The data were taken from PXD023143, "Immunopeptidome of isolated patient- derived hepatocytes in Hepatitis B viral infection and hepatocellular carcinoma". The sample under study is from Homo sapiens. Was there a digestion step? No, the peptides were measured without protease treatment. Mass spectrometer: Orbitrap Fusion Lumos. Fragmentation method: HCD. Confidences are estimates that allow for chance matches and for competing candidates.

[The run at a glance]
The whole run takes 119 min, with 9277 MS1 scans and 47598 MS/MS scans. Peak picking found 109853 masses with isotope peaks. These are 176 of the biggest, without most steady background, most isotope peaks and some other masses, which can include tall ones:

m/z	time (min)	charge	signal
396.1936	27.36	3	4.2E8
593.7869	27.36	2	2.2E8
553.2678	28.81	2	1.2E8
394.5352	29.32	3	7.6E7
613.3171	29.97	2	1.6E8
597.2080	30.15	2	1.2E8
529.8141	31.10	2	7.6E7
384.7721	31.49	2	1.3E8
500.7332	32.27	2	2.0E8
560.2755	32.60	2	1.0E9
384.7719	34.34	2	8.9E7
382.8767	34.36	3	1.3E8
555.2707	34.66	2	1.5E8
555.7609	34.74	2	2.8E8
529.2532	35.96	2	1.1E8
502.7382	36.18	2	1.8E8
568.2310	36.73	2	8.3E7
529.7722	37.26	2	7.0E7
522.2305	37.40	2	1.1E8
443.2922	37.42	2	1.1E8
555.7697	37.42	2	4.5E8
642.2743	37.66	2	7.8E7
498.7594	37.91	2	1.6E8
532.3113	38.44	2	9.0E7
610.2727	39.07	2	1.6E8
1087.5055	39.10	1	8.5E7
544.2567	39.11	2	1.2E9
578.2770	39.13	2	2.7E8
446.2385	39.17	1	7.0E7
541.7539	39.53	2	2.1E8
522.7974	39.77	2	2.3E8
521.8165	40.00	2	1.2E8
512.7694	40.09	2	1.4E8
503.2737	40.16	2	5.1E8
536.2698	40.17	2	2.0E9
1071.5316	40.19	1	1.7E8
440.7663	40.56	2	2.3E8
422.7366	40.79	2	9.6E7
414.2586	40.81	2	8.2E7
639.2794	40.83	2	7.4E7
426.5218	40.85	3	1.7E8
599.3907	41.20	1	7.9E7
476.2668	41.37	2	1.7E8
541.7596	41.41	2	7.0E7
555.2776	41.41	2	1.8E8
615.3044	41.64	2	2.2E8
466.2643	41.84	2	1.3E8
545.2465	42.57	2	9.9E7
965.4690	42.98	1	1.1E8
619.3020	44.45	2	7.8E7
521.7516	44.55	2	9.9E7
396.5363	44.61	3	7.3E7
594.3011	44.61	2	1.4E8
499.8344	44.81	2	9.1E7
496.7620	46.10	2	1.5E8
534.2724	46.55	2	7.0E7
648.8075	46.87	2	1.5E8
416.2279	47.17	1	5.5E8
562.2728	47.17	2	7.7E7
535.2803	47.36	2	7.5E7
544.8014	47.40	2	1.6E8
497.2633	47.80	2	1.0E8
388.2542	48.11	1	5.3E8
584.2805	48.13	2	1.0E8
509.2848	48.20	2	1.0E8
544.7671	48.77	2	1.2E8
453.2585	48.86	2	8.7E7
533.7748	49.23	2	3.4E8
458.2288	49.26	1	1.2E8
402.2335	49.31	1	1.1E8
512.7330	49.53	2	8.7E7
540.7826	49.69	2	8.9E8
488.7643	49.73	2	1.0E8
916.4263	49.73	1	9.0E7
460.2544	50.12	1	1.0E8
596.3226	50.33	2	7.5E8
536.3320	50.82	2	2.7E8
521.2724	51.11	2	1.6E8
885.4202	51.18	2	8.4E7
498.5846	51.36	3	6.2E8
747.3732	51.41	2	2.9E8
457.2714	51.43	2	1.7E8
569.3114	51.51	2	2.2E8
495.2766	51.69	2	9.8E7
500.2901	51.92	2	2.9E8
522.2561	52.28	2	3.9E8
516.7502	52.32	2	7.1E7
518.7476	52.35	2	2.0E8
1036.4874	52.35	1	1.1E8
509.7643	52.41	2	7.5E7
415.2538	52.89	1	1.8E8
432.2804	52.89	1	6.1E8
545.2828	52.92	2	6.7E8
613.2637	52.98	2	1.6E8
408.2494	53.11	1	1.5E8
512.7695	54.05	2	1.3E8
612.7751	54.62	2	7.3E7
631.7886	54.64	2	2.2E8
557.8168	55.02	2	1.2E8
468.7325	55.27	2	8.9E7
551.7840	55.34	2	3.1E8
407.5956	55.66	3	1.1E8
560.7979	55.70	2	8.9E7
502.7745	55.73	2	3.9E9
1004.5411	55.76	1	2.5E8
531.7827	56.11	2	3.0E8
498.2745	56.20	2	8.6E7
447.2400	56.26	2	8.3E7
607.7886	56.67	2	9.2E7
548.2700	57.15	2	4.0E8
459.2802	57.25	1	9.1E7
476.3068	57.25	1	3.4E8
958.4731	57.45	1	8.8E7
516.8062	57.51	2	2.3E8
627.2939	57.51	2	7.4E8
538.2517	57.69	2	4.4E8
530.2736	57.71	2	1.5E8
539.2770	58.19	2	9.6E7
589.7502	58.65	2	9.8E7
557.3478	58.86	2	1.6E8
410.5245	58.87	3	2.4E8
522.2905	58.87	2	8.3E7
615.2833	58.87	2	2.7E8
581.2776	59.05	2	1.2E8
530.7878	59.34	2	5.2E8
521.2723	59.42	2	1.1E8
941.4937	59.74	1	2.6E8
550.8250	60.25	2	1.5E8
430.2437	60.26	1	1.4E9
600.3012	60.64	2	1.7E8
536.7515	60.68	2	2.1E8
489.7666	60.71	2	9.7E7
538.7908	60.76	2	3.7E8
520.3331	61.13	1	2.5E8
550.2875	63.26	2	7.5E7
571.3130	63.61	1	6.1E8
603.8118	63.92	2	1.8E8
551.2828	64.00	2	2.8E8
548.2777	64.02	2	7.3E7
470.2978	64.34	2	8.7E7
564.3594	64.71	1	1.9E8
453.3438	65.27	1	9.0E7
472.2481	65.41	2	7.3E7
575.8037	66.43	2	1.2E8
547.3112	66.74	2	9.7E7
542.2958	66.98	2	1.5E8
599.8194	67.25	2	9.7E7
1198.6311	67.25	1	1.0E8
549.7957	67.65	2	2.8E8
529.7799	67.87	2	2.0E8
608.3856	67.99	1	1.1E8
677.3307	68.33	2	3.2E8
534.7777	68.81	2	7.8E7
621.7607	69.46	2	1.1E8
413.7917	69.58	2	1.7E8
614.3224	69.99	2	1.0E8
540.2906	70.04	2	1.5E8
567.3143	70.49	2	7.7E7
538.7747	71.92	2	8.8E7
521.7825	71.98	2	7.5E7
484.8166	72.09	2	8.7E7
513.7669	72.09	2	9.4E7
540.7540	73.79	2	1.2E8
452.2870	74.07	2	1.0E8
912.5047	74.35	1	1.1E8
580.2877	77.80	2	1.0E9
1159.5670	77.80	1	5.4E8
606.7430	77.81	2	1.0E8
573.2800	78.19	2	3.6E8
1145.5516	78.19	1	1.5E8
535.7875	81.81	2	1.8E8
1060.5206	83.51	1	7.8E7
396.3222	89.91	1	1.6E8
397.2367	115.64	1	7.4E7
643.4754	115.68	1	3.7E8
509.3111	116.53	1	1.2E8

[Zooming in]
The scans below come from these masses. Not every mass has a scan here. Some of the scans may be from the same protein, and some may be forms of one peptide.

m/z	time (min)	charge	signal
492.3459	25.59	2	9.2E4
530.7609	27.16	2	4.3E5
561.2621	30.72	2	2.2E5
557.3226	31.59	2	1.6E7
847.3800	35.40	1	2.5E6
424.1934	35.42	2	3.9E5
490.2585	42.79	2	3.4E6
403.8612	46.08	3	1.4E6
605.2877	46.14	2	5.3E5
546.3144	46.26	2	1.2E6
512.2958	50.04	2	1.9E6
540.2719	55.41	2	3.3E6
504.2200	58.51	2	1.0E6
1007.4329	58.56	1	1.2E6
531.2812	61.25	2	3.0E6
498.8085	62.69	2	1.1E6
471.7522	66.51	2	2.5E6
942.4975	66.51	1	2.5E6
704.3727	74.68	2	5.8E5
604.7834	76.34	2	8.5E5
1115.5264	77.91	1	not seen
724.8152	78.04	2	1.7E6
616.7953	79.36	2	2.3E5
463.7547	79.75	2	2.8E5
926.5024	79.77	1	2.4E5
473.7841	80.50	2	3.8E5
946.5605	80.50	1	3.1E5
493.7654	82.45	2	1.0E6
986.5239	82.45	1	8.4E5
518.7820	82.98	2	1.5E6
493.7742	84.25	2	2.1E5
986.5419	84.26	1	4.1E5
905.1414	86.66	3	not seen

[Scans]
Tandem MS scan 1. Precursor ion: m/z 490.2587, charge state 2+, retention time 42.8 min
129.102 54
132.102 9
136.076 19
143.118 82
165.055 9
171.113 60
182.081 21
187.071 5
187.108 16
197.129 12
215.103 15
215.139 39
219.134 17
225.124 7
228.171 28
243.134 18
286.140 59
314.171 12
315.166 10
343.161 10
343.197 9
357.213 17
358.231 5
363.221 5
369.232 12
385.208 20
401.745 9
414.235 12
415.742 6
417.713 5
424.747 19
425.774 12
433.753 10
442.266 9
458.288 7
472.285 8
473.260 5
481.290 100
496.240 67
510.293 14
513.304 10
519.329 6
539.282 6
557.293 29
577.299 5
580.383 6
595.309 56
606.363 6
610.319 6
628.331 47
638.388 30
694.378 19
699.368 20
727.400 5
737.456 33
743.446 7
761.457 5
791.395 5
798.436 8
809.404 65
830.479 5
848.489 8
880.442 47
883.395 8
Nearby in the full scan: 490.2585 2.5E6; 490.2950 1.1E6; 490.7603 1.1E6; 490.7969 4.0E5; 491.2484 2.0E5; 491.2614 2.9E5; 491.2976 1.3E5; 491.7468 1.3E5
Best candidate: VADVVKDAY 99%
Fragment ions:
a2: 143.118
y4: 496.240
y7: 809.404
b2: 171.113
b3: 286.140
y5: 595.309
y8: 880.442
VK internal: 228.171
y1: 182.081
b4: 385.208
imm. Y: 136.076
y6: 694.378
a4: 357.213
DV-28 internal: 187.108
DV internal: 215.103
VKDA internal: 414.235
DVV internal: 314.171
KDA internal: 315.166
DVVK internal: 442.266
VKD internal: 343.197
b8: 798.436
b7: 727.400
AD internal: 187.071
y7-18: 791.395
y5-18: 577.299

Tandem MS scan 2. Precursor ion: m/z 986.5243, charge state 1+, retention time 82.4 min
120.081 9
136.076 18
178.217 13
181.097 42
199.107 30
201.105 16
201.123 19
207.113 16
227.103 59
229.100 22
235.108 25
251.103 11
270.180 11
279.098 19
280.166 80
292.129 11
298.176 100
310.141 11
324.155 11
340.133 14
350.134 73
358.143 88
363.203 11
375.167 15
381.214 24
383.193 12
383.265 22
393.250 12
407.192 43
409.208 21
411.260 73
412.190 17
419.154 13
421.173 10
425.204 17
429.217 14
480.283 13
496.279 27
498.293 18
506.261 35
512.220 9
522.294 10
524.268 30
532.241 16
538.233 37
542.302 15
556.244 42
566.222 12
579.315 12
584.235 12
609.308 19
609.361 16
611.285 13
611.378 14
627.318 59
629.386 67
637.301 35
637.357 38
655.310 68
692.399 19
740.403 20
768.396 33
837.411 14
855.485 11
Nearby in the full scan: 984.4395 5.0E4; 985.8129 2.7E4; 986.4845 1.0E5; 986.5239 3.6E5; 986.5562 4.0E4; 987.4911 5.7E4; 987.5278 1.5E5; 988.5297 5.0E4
Best candidate: MPEPTVLSL 99%
Fragment ions:
PTV internal: 298.176
b3: 358.143
PTV-18 internal: 280.166
PTVL internal: 411.260
b6: 655.310
y6: 629.386
a6: 627.318
b5: 556.244
PEPTVL internal: 637.357
b5-18: 538.233
b6-18: 637.301
b7: 768.396
PEPTV internal: 524.268
b2: 229.100
a7: 740.403
y2-18: 201.123
PTVLS internal: 498.293
PEPT internal: 425.204
a2: 201.105
y6-18: 611.378
b8-18: 837.411
y8: 855.485
PEP internal: 324.155

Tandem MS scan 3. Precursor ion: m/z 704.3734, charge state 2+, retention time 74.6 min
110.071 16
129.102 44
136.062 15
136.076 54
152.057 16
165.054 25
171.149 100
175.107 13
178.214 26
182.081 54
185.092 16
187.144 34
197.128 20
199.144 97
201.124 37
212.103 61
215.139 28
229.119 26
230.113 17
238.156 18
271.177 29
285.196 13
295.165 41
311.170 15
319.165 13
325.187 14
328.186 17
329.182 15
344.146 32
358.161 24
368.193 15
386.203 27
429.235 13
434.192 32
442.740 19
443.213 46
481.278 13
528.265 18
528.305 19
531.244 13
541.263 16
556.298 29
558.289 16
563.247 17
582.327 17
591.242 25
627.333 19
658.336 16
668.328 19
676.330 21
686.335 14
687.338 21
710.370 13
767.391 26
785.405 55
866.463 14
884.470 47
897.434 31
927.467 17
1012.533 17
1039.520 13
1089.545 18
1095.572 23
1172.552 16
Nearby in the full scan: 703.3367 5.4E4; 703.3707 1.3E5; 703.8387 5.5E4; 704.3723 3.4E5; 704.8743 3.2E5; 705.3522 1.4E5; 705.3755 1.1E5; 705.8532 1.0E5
Best candidate: VVEDIATGVQTLY 99%
Fragment ions:
a2: 171.149
b2: 199.144
ATG-18 internal: 212.103
b8: 785.405
y1: 182.081
imm. Y: 136.076
b9: 884.470
b4: 443.213
y2: 295.165
VED internal: 344.146
b5: 556.298
TGVQ internal: 386.203
b8-18: 767.391
EDI internal: 358.161
b11-18: 1095.572
a5: 528.305
b6: 627.333
ATG internal: 230.113
b10: 1012.533
b3: 328.186
VQT internal: 329.182
VQT-18 internal: 311.170
b9-18: 866.463
b7-18: 710.370

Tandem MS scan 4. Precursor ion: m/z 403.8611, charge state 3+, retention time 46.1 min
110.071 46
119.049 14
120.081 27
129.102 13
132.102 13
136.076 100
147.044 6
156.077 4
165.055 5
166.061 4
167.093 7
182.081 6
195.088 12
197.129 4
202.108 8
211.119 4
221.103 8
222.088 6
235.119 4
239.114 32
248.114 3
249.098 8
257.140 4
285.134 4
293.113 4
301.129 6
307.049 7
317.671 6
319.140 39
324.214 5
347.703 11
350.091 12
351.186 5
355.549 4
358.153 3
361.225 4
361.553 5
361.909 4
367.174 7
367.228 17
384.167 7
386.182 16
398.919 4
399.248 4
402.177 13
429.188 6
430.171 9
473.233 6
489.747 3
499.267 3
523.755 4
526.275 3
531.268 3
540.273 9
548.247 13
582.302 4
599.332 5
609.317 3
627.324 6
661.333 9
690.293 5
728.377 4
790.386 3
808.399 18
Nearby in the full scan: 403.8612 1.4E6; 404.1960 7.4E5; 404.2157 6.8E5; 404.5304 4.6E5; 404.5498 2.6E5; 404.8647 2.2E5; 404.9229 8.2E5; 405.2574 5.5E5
Best candidate: YTHFLTQHY 99%
Fragment ions:
imm. Y: 136.076
imm. H: 110.071
y2: 319.140
TH internal: 239.114
imm. F: 120.081
y6: 808.399
THF internal: 386.182
y4: 548.247
b3: 402.177
y3-17: 430.171
y5: 661.333
TH-18 internal: 221.103
TQH internal: 367.174
b3-18: 384.167
y7^2+: 473.233
y1: 182.081
y2-18: 301.129
y3-18: 429.188
HF internal: 285.134
TH-28 internal: 211.119
y8^2+: 523.755
HF-28 internal: 257.140
THFL internal: 499.267
y6-18: 790.386

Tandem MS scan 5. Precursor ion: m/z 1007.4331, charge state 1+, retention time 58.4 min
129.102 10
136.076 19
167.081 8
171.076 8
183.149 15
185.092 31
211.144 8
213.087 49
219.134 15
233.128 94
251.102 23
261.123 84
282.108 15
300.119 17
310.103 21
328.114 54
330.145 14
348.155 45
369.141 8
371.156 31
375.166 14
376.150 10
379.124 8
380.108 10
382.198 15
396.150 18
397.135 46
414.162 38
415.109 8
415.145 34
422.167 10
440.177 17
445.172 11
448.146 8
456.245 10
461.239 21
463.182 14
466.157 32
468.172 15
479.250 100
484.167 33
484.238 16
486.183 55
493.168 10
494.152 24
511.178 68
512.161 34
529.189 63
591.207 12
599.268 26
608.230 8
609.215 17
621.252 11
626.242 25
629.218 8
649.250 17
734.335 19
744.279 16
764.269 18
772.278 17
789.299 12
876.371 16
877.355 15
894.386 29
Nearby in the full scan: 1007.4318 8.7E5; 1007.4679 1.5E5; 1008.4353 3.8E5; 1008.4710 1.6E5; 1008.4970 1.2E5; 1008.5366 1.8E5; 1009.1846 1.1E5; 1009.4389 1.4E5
Best candidate: DPDSNPYSL 99%
Fragment ions:
y4: 479.250
PY-28 internal: 233.128
PY internal: 261.123
b5-18: 511.178
b5: 529.189
b3: 328.114
b2: 213.087
b4-18: 397.135
PYS internal: 348.155
PDSN internal: 414.162
b5-17: 512.161
b4: 415.145
a2: 185.092
b6: 626.242
YS internal: 251.102
y4-18: 461.239
imm. Y: 136.076
b6-17: 609.215
a3: 300.119
b7-17: 772.278
y3: 382.198
y2: 219.134
NPY internal: 375.166
PYS-18 internal: 330.145
b7: 789.299
b6-18: 608.230
Apparently also in the isolation window: LPSGEDYNL/1 at m/z 1007.47, with b2 211.144, b5 484.238, b6 599.268, b8 876.371, y8 894.386

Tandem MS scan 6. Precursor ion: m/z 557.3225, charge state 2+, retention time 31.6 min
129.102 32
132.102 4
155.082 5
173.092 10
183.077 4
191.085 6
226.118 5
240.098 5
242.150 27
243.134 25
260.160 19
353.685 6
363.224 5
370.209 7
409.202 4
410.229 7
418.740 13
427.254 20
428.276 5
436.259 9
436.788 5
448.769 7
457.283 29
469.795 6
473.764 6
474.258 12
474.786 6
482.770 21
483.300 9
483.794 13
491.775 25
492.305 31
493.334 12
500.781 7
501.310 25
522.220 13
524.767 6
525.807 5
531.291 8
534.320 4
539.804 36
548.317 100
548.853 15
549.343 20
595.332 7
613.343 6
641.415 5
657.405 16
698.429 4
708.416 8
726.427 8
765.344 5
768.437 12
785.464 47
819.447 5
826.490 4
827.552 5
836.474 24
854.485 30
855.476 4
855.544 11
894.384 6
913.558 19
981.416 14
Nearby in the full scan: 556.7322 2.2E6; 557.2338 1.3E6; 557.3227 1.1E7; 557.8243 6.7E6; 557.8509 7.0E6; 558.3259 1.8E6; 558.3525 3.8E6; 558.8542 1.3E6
Best candidate: EAKQRLQQL 99%
Fragment ions:
prec-18^2+: 548.317
y6: 785.464
b7: 854.485
y7^2+: 457.283
y2-18: 242.150
y2-17: 243.134
b8^2+: 491.775
b7-18: 836.474
b8-18^2+: 482.770
y7: 913.558
y2: 260.160
y5: 657.405
b7-18^2+: 418.740
y6-17: 768.437
a2: 173.092
b6: 726.427
b6-18: 708.416
y3-18: 370.209
b5-18: 595.332
y7-17^2+: 448.769
b5: 613.343
y1: 132.102
a7: 826.490
b2-18: 183.077
a6: 698.429

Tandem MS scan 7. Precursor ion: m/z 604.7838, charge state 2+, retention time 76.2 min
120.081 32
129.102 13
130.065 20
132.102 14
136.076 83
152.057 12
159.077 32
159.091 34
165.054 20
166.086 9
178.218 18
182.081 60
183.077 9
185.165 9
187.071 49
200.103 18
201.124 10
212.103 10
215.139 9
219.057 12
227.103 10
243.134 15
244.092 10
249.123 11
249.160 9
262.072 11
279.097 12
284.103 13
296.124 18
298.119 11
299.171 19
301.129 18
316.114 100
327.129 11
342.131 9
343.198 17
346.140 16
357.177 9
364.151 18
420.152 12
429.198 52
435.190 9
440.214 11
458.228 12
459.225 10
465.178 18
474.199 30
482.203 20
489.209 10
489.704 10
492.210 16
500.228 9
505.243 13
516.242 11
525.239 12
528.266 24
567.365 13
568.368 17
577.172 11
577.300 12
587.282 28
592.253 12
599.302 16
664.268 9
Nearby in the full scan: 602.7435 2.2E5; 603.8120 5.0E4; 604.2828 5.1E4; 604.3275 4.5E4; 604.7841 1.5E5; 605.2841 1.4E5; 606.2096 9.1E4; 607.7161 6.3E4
Best candidate: DAELVAQWNY 99%
Fragment ions:
b3: 316.114
imm. Y: 136.076
y1: 182.081
b4: 429.198
b2: 187.071
imm. W: 159.091
a2: 159.077
b5: 528.266
y3: 482.203
VAQ internal: 299.171
WN internal: 301.129
AQ internal: 200.103
y2: 296.124
y3-17: 465.178
b6: 599.302
EL internal: 243.134
y4-18: 592.253
y2-17: 279.097
EL-28 internal: 215.139
y5-17: 664.268
AQWN internal: 500.228

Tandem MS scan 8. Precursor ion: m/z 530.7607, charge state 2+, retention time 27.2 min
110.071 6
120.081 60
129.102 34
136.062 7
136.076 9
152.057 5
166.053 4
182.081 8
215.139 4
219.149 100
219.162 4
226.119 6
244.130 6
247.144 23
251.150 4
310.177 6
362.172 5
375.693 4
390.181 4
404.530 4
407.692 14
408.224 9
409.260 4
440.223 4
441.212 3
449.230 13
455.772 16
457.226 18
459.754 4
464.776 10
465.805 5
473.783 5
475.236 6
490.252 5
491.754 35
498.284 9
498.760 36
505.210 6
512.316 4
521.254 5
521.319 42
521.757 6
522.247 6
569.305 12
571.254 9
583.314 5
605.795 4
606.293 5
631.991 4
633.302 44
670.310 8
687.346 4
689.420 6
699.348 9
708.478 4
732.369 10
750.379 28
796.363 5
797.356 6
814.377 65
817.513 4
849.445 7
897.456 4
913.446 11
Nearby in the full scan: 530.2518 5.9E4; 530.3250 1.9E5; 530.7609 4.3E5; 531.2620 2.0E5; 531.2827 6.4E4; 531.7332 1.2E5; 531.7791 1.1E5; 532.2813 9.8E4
Best candidate: FVDKNM(ox)KY 99%
Fragment ions:
a2: 219.149
y6: 814.377
imm. F: 120.081
prec-64^2+: 498.760
y6-64: 750.379
b2: 247.144
y7^2+: 457.226
y6^2+: 407.692
y7: 913.446
y4: 571.254
y5: 699.348
imm. Y: 136.076
y1: 182.081
y7-64: 849.445
prec-17^2+: 522.247
y6-17: 797.356
DKNM(ox) internal: 505.210
prec-18^2+: 521.757
DK internal: 244.130
y2: 310.177
y6-18: 796.363
b3: 362.172
KNM(ox) internal: 390.181
b7^2+: 440.223
b6-64: 687.346
y6-64^2+: 375.693

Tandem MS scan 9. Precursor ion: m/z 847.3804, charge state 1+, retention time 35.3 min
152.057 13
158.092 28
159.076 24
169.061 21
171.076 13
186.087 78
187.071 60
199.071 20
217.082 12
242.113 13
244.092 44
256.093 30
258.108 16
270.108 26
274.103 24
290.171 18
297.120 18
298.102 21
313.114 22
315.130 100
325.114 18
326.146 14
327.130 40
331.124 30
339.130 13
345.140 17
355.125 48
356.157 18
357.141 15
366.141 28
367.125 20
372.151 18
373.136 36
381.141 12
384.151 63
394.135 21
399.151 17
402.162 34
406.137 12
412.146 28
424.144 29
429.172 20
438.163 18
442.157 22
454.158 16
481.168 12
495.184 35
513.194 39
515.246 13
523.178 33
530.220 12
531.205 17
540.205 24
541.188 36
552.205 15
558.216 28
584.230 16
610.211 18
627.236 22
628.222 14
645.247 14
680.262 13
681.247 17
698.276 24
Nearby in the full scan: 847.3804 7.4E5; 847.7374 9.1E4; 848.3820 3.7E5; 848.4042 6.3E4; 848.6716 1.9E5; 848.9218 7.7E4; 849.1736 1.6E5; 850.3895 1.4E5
Best candidate: NAEGGESAL 99%
Fragment ions:
b3: 315.130
b2: 186.087
b4-17: 355.125
EGG internal: 244.092
b6-17: 541.188
EGGE internal: 373.136
GES-18 internal: 256.093
GGES internal: 331.124
b6: 558.216
b5-17: 412.146
a2: 158.092
GES internal: 274.103
b8-18: 698.276
b6-18: 540.205
b7-18: 627.236
b5: 429.172
b4: 372.151
y3: 290.171
GESA internal: 345.140
AEG internal: 258.108
b7: 645.247
b7-17: 628.222
y6-18: 515.246
a6: 530.220

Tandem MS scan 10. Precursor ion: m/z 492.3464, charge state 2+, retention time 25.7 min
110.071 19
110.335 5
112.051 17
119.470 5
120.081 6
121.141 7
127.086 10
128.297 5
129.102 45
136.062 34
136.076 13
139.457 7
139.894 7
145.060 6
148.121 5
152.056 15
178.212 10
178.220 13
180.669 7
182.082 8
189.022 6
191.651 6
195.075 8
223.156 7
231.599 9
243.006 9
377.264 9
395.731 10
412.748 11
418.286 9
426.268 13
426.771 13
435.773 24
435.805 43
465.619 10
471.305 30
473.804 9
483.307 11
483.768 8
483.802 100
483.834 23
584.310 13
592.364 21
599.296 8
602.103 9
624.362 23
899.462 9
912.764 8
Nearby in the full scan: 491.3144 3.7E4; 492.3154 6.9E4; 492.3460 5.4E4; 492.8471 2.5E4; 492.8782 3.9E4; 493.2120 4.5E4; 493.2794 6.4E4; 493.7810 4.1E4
Best candidate: no peptide assigned

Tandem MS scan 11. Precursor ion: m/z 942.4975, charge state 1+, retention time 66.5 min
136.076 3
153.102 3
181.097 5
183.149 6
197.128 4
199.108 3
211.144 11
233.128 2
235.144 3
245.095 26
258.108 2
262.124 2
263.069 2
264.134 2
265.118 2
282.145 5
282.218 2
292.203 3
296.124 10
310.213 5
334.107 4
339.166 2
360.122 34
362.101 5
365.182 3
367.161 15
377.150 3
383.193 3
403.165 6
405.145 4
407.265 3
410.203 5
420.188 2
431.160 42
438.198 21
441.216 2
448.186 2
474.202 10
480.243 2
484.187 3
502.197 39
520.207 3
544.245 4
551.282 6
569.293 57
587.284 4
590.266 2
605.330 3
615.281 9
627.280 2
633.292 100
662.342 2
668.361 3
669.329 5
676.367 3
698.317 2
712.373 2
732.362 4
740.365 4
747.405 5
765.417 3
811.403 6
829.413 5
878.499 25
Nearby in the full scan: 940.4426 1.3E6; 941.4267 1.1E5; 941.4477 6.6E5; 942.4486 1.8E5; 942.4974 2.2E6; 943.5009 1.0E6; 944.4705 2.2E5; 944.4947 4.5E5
Best candidate: LPVPM(ox)DAAL 99%
Fragment ions:
y6: 633.292
y6-64: 569.293
PM(ox)DA internal: 431.160
PM(ox)DAA internal: 502.197
PM(ox)D internal: 360.122
prec-64: 878.499
b2: 211.144
y6-18: 615.281
a2: 183.149
b8: 811.403
y8: 829.413
b6: 669.329
b8-64: 747.405
b3: 310.213
M(ox)DA internal: 334.107
M(ox)DAA internal: 405.145
b7: 740.365
y7: 732.362
b7-64: 676.367
y7-64: 668.361
b6-64: 605.330
y8-64: 765.417
b4: 407.265
DAA internal: 258.108
a7: 712.373
PVPM(ox) internal: 441.216
a3: 282.218
PVPM(ox)DA internal: 627.280

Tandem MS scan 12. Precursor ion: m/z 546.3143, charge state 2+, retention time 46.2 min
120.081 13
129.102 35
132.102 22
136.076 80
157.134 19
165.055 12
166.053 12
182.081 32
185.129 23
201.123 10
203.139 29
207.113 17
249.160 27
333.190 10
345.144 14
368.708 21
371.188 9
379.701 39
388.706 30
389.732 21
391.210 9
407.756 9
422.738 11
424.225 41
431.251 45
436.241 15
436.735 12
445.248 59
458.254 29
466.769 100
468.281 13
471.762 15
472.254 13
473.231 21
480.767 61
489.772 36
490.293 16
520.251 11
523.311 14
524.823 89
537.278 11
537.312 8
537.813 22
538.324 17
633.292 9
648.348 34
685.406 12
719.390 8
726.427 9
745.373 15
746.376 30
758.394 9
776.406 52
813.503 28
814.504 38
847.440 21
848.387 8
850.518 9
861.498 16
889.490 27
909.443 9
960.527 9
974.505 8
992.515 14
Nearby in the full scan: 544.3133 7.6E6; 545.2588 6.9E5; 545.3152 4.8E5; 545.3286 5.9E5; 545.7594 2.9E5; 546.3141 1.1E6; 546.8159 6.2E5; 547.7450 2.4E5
Best candidate: SFREKQLAL 99%
Fragment ions:
b8^2+: 480.767
b7^2+: 445.248
b6: 776.406
b6-18^2+: 379.701
b5: 648.348
b6^2+: 388.706
y2: 203.139
b7: 889.490
y2-18: 185.129
y1: 132.102
a2: 207.113
a7: 861.498
b8-18^2+: 471.762
b7-18^2+: 436.241
b8-17^2+: 472.254
imm. F: 120.081
b7-17^2+: 436.735
b4: 520.251
b8: 960.527
b6-18: 758.394
b3: 391.210
prec-18^2+: 537.312

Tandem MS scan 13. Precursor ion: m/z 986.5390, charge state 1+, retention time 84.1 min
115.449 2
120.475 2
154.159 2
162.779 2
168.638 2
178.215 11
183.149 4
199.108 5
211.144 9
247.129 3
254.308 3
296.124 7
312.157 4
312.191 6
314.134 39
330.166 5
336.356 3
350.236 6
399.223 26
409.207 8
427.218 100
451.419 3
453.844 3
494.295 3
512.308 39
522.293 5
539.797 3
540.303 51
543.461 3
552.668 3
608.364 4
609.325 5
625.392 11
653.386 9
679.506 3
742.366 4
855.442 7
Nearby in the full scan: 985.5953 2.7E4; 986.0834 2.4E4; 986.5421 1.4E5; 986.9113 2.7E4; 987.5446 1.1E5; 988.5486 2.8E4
Best candidate: IPTDIISDL 99%
Fragment ions:
b4: 427.218
b5: 540.303
a5: 512.308
PTD internal: 314.134
a4: 399.223
a6: 625.392
b2: 211.144
b6: 653.386
b4-18: 409.207
PTD-18 internal: 296.124
b8: 855.442
b3: 312.191
TDI internal: 330.166
b5-18: 522.293
PT internal: 199.108
TDI-18 internal: 312.157
a2: 183.149
y2: 247.129

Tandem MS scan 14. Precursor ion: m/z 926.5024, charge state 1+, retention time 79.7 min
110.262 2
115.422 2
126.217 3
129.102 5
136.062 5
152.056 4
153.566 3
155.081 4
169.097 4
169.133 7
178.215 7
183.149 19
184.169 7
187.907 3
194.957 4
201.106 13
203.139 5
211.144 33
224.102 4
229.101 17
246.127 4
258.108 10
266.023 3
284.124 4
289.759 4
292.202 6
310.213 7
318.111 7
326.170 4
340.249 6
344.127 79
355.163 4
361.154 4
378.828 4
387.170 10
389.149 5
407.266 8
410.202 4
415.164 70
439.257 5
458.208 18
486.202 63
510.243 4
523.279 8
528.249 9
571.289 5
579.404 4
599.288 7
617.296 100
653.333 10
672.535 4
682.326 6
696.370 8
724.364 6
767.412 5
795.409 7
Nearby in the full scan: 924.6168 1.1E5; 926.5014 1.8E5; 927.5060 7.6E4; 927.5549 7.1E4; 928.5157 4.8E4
Compared with scan 11, the neutral mass is about 16.00 Da lighter. Recurring here: scan 11's b2, b3 and b4. Moved by the same mass: that scan's b6 to 653.333, b7 to 724.364, b8 to 795.409, y6 to 617.296.
Best candidate: LPVPMDAAL 99%
Fragment ions:
y6: 617.296
PMD internal: 344.127
PMDA internal: 415.164
PMDAA internal: 486.202
b2: 211.144
a2: 183.149
DAA internal: 258.108
b6: 653.333
b4: 407.266
a7: 696.370
b8: 795.409
MDA internal: 318.111
y6-18: 599.288
b3: 310.213
b7: 724.364
a8: 767.412
y2: 203.139
MDAA internal: 389.149

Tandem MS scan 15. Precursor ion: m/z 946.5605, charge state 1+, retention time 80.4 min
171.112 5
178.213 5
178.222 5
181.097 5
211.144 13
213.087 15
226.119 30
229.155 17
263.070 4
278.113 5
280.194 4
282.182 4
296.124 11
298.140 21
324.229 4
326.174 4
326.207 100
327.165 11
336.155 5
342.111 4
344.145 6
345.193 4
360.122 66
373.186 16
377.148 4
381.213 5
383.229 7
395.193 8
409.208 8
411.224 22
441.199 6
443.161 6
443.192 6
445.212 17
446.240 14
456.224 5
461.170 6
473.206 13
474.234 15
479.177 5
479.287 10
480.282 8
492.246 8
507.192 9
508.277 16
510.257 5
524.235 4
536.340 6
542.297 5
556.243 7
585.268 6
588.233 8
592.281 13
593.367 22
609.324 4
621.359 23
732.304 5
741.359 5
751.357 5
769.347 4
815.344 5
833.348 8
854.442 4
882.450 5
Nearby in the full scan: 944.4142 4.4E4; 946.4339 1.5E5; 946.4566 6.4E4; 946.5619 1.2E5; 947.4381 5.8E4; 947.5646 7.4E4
Best candidate: LPAEPLPPL 99%
Fragment ions:
y3: 326.207
b6: 621.359
a6: 593.367
b4: 411.224
PAE internal: 298.140
y2: 229.155
b5: 508.277
b2: 211.144
a5: 480.282
PAEP internal: 395.193
a4: 383.229
y5: 536.340
b3: 282.182

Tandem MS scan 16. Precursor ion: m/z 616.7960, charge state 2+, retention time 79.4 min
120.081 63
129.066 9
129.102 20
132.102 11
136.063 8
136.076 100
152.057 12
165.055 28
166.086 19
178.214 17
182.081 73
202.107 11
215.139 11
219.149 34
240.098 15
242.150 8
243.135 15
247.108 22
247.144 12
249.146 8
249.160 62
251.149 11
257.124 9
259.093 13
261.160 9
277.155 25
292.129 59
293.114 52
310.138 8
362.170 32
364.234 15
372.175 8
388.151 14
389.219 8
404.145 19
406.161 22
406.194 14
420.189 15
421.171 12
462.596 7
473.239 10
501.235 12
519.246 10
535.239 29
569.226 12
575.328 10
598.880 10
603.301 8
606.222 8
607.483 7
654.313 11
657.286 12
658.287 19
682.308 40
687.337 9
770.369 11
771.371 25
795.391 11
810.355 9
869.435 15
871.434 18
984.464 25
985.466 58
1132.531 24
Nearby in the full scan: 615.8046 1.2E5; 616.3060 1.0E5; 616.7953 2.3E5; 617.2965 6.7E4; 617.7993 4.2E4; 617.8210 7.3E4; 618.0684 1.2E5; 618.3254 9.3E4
Best candidate: YIEEFLQQY 99%
Fragment ions:
imm. Y: 136.076
y1: 182.081
imm. F: 120.081
a2: 249.160
y2-18: 292.129
y2-17: 293.114
b5: 682.308
b4: 535.239
b2: 277.155
EEF internal: 406.161
y3-18: 420.189
b3: 406.194
EEF-18 internal: 388.151
y3-17: 421.171
a5: 654.313
b6: 795.391
IEEF internal: 519.246
FLQ internal: 389.219
IEE internal: 372.175
y2: 310.138

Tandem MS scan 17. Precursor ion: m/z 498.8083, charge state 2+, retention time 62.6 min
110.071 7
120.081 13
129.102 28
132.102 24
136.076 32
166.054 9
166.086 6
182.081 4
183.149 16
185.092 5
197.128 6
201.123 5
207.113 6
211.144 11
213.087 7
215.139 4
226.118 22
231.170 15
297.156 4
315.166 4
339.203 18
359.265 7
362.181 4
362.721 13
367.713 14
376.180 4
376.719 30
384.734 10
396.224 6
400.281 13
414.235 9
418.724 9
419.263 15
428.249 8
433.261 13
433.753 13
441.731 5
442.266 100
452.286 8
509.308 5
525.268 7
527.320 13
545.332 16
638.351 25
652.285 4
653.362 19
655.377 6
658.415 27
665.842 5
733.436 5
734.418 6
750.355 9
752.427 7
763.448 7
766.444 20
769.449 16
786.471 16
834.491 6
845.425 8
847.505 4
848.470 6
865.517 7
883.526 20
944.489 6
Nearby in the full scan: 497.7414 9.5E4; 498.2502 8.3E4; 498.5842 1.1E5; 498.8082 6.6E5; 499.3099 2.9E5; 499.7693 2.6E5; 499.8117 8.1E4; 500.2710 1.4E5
Best candidate: LPQLGEKVL 99%
Fragment ions:
y8^2+: 442.266
y6: 658.415
b6: 638.351
y1: 132.102
PQ internal: 226.118
y8: 883.526
b7: 766.444
PQLGEK internal: 653.362
b3: 339.203
a2: 183.149
y5: 545.332
y7: 786.471
y7-17: 769.449
y2: 231.170
y5-18: 527.320
b8^2+: 433.261
y8-17^2+: 433.753
b2: 211.144
y7-18^2+: 384.734
GEKV internal: 414.235
b4: 452.286
LGEK internal: 428.249
PQLGE internal: 525.268
y3: 359.265
b8: 865.517
PQLG internal: 396.224
b5: 509.308
b8-18: 847.505
GEK-18 internal: 297.156
GEK internal: 315.166

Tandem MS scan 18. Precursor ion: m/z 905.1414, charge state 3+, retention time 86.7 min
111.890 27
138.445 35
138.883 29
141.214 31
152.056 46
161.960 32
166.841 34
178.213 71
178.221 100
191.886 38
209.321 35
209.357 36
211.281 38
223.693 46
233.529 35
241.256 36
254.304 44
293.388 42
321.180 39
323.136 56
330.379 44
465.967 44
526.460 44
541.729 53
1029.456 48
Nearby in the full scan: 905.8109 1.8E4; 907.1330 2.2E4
Best candidate: none found

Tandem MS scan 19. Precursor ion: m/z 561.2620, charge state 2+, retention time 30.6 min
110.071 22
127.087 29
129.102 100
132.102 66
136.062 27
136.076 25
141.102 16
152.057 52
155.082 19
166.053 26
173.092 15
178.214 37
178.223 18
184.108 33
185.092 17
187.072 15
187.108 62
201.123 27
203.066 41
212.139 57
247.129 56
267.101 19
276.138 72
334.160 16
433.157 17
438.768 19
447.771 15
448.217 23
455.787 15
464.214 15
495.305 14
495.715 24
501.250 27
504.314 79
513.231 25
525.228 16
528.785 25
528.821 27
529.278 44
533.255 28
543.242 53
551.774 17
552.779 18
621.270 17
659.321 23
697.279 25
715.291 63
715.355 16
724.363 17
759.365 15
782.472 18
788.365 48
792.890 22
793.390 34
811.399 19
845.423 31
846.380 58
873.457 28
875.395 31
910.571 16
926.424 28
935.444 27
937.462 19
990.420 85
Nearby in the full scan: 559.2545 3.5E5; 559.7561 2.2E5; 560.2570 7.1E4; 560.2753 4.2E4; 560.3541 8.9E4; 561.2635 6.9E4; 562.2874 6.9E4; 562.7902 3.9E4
Best candidate: M(ox)KPGATGESDL 99%
Fragment ions:
b10: 990.420
b2: 276.138
y1: 132.102
y9: 846.380
b2-64: 212.139
y2: 247.129
b8: 788.365
b9: 875.395
b10-64: 926.424
b5: 501.250
PGATGE internal: 513.231
b10^2+: 495.715
b7: 659.321
b9-64: 811.399
b8-64: 724.363
y6: 621.270
y3: 334.160

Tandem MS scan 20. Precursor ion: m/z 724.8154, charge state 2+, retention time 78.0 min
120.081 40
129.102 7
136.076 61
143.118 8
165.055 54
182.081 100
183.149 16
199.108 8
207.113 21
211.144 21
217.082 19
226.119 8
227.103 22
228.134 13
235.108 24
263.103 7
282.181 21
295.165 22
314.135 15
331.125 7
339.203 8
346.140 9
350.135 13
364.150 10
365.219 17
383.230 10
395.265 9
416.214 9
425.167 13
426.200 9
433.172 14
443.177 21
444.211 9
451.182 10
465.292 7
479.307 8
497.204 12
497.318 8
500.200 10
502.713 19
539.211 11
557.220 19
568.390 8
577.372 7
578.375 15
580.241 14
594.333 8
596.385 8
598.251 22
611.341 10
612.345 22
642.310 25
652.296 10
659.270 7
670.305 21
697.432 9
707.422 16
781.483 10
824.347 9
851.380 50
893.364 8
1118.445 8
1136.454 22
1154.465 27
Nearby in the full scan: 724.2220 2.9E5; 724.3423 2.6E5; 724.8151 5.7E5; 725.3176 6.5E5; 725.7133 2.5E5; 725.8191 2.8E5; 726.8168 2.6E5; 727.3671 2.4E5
Best candidate: FSFDTPESEGGLY 99%
Fragment ions:
y1: 182.081
imm. Y: 136.076
y8: 851.380
imm. F: 120.081
b11: 1154.465
b2: 235.108
b11-18: 1136.454
y2: 295.165
b5: 598.251
a2: 207.113
DTPE internal: 443.177
PESEGG internal: 557.220
DTP internal: 314.135
b5-18: 580.241
GGL internal: 228.134
SFD internal: 350.135
b4: 497.204
FDT internal: 364.150
SFDT internal: 451.182
PESEG internal: 500.200
b7: 824.347
FDT-18 internal: 346.140
b8-18: 893.364
SEGG internal: 331.125

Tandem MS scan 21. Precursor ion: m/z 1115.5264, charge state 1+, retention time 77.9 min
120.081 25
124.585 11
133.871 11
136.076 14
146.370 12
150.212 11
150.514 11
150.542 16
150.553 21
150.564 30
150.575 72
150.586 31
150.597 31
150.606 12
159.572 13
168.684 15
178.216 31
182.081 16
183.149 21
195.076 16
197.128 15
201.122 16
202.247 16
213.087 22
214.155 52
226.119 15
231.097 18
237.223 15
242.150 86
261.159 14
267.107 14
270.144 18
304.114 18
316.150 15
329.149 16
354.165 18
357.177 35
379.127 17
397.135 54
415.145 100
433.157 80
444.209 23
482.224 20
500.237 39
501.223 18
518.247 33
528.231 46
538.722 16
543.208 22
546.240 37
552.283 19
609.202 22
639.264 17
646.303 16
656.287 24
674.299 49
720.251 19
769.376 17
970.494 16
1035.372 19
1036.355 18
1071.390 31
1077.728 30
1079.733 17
Best candidate: ETSDIQIFY 99%
Fragment ions:
b4-18: 415.145
b4: 433.157
b6: 674.299
b5-18: 528.231
b5: 546.240
DIQ internal: 357.177
a5: 518.247
imm. F: 120.081
b6-18: 656.287
SDIQ internal: 444.209
y4-18: 552.283
b2: 231.097
TSD internal: 304.114
b7-18: 769.376
y2: 329.149
a6: 646.303
y1: 182.081
SDI internal: 316.150
imm. Y: 136.076

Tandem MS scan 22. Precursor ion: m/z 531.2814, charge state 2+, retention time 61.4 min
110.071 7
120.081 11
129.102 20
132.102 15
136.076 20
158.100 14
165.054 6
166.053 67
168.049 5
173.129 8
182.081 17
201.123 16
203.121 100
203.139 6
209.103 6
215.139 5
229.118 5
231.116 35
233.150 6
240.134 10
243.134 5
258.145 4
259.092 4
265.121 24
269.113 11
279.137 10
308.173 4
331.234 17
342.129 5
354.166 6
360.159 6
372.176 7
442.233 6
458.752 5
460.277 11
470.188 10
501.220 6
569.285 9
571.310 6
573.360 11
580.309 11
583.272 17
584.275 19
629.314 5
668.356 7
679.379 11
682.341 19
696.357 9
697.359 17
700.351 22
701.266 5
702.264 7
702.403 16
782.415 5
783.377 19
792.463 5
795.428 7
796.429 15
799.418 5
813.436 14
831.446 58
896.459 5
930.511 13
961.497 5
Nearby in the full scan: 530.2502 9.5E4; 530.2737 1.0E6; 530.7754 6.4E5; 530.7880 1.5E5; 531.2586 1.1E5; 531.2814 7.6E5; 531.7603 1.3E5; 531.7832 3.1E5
Best candidate: MVEELEKAL 99%
Fragment ions:
a2: 203.121
y7: 831.446
b2: 231.116
b5-18: 584.275
y3: 331.234
y6: 702.403
y1: 132.102
y7-18: 813.436
y8: 930.511
y5: 573.360
y4: 460.277
EEL internal: 372.176
y2: 203.139
EELE internal: 501.220
EEL-18 internal: 354.166
b3: 360.159

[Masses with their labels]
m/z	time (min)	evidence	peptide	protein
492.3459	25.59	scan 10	unassigned	-
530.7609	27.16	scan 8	FVDKNM(ox)KY	BIRC2
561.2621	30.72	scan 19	M(ox)KPGATGESDL	ACAD11
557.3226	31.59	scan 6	EAKQRLQQL	TOMM7
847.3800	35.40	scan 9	NAEGGESAL	SMARCA2
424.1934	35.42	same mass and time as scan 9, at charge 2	NAEGGESAL	SMARCA2
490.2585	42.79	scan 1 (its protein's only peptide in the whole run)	VADVVKDAY	PDK3 (rests on one peptide)
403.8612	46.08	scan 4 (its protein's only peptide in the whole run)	YTHFLTQHY	ANG (rests on one peptide)
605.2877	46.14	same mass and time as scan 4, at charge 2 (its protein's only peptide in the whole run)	YTHFLTQHY	ANG (rests on one peptide)
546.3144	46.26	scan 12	SFREKQLAL	SDAD1
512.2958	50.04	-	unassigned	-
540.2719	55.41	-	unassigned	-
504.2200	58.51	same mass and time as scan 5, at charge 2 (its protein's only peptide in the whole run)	DPDSNPYSL	FXR1 (or a close relative) (rests on one peptide)
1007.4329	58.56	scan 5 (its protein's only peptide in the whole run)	DPDSNPYSL	FXR1 (or a close relative) (rests on one peptide)
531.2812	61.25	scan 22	MVEELEKAL	KARS1
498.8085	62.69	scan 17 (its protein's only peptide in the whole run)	LPQLGEKVL	CCAR2 (rests on one peptide)
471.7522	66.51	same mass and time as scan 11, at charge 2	LPVPM(ox)DAAL	USP5
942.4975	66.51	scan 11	LPVPM(ox)DAAL	USP5
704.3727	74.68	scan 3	VVEDIATGVQTLY	RIGI
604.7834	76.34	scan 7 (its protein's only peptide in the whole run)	DAELVAQWNY	RTF2 (rests on one peptide)
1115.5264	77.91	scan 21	ETSDIQIFY	RIGI
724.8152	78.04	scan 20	FSFDTPESEGGLY	USP5
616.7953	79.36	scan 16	YIEEFLQQY	SDAD1
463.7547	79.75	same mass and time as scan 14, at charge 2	LPVPMDAAL	USP5
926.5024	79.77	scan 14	LPVPMDAAL	USP5
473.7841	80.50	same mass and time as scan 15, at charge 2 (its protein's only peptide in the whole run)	LPAEPLPPL	EXOC3L4 (rests on one peptide)
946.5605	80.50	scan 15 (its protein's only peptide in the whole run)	LPAEPLPPL	EXOC3L4 (rests on one peptide)
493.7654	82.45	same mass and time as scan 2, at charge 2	MPEPTVLSL	TOMM7
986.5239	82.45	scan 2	MPEPTVLSL	TOMM7
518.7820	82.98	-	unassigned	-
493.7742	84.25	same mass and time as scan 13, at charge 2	IPTDIISDL	RIGI
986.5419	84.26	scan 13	IPTDIISDL	RIGI
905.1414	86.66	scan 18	unassigned	-

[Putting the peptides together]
- Scans 2 and 6: 2 peptides of Mitochondrial import receptor subunit TOM7 homolog (TOMM7, Q9P0U1). These scans cover residues 7-15 and 44-52 of its 55 residues.
- Scans 3, 13 and 21: 3 peptides of Antiviral innate immune response receptor RIG-I (RIGI, O95786). These scans cover residues 119-127, 205-213 and 893-905 of its 925 residues.
- Scans 11, 14 and 20: 2 peptides of Ubiquitin carboxyl-terminal hydrolase 5 (USP5, P45974). These scans cover residues 32-44 and 489-497 of its 858 residues.
- Scans 12 and 16: 2 peptides of Protein SDA1 homolog (SDAD1, Q9NVU7). These scans cover residues 27-35 and 667-675 of its 687 residues.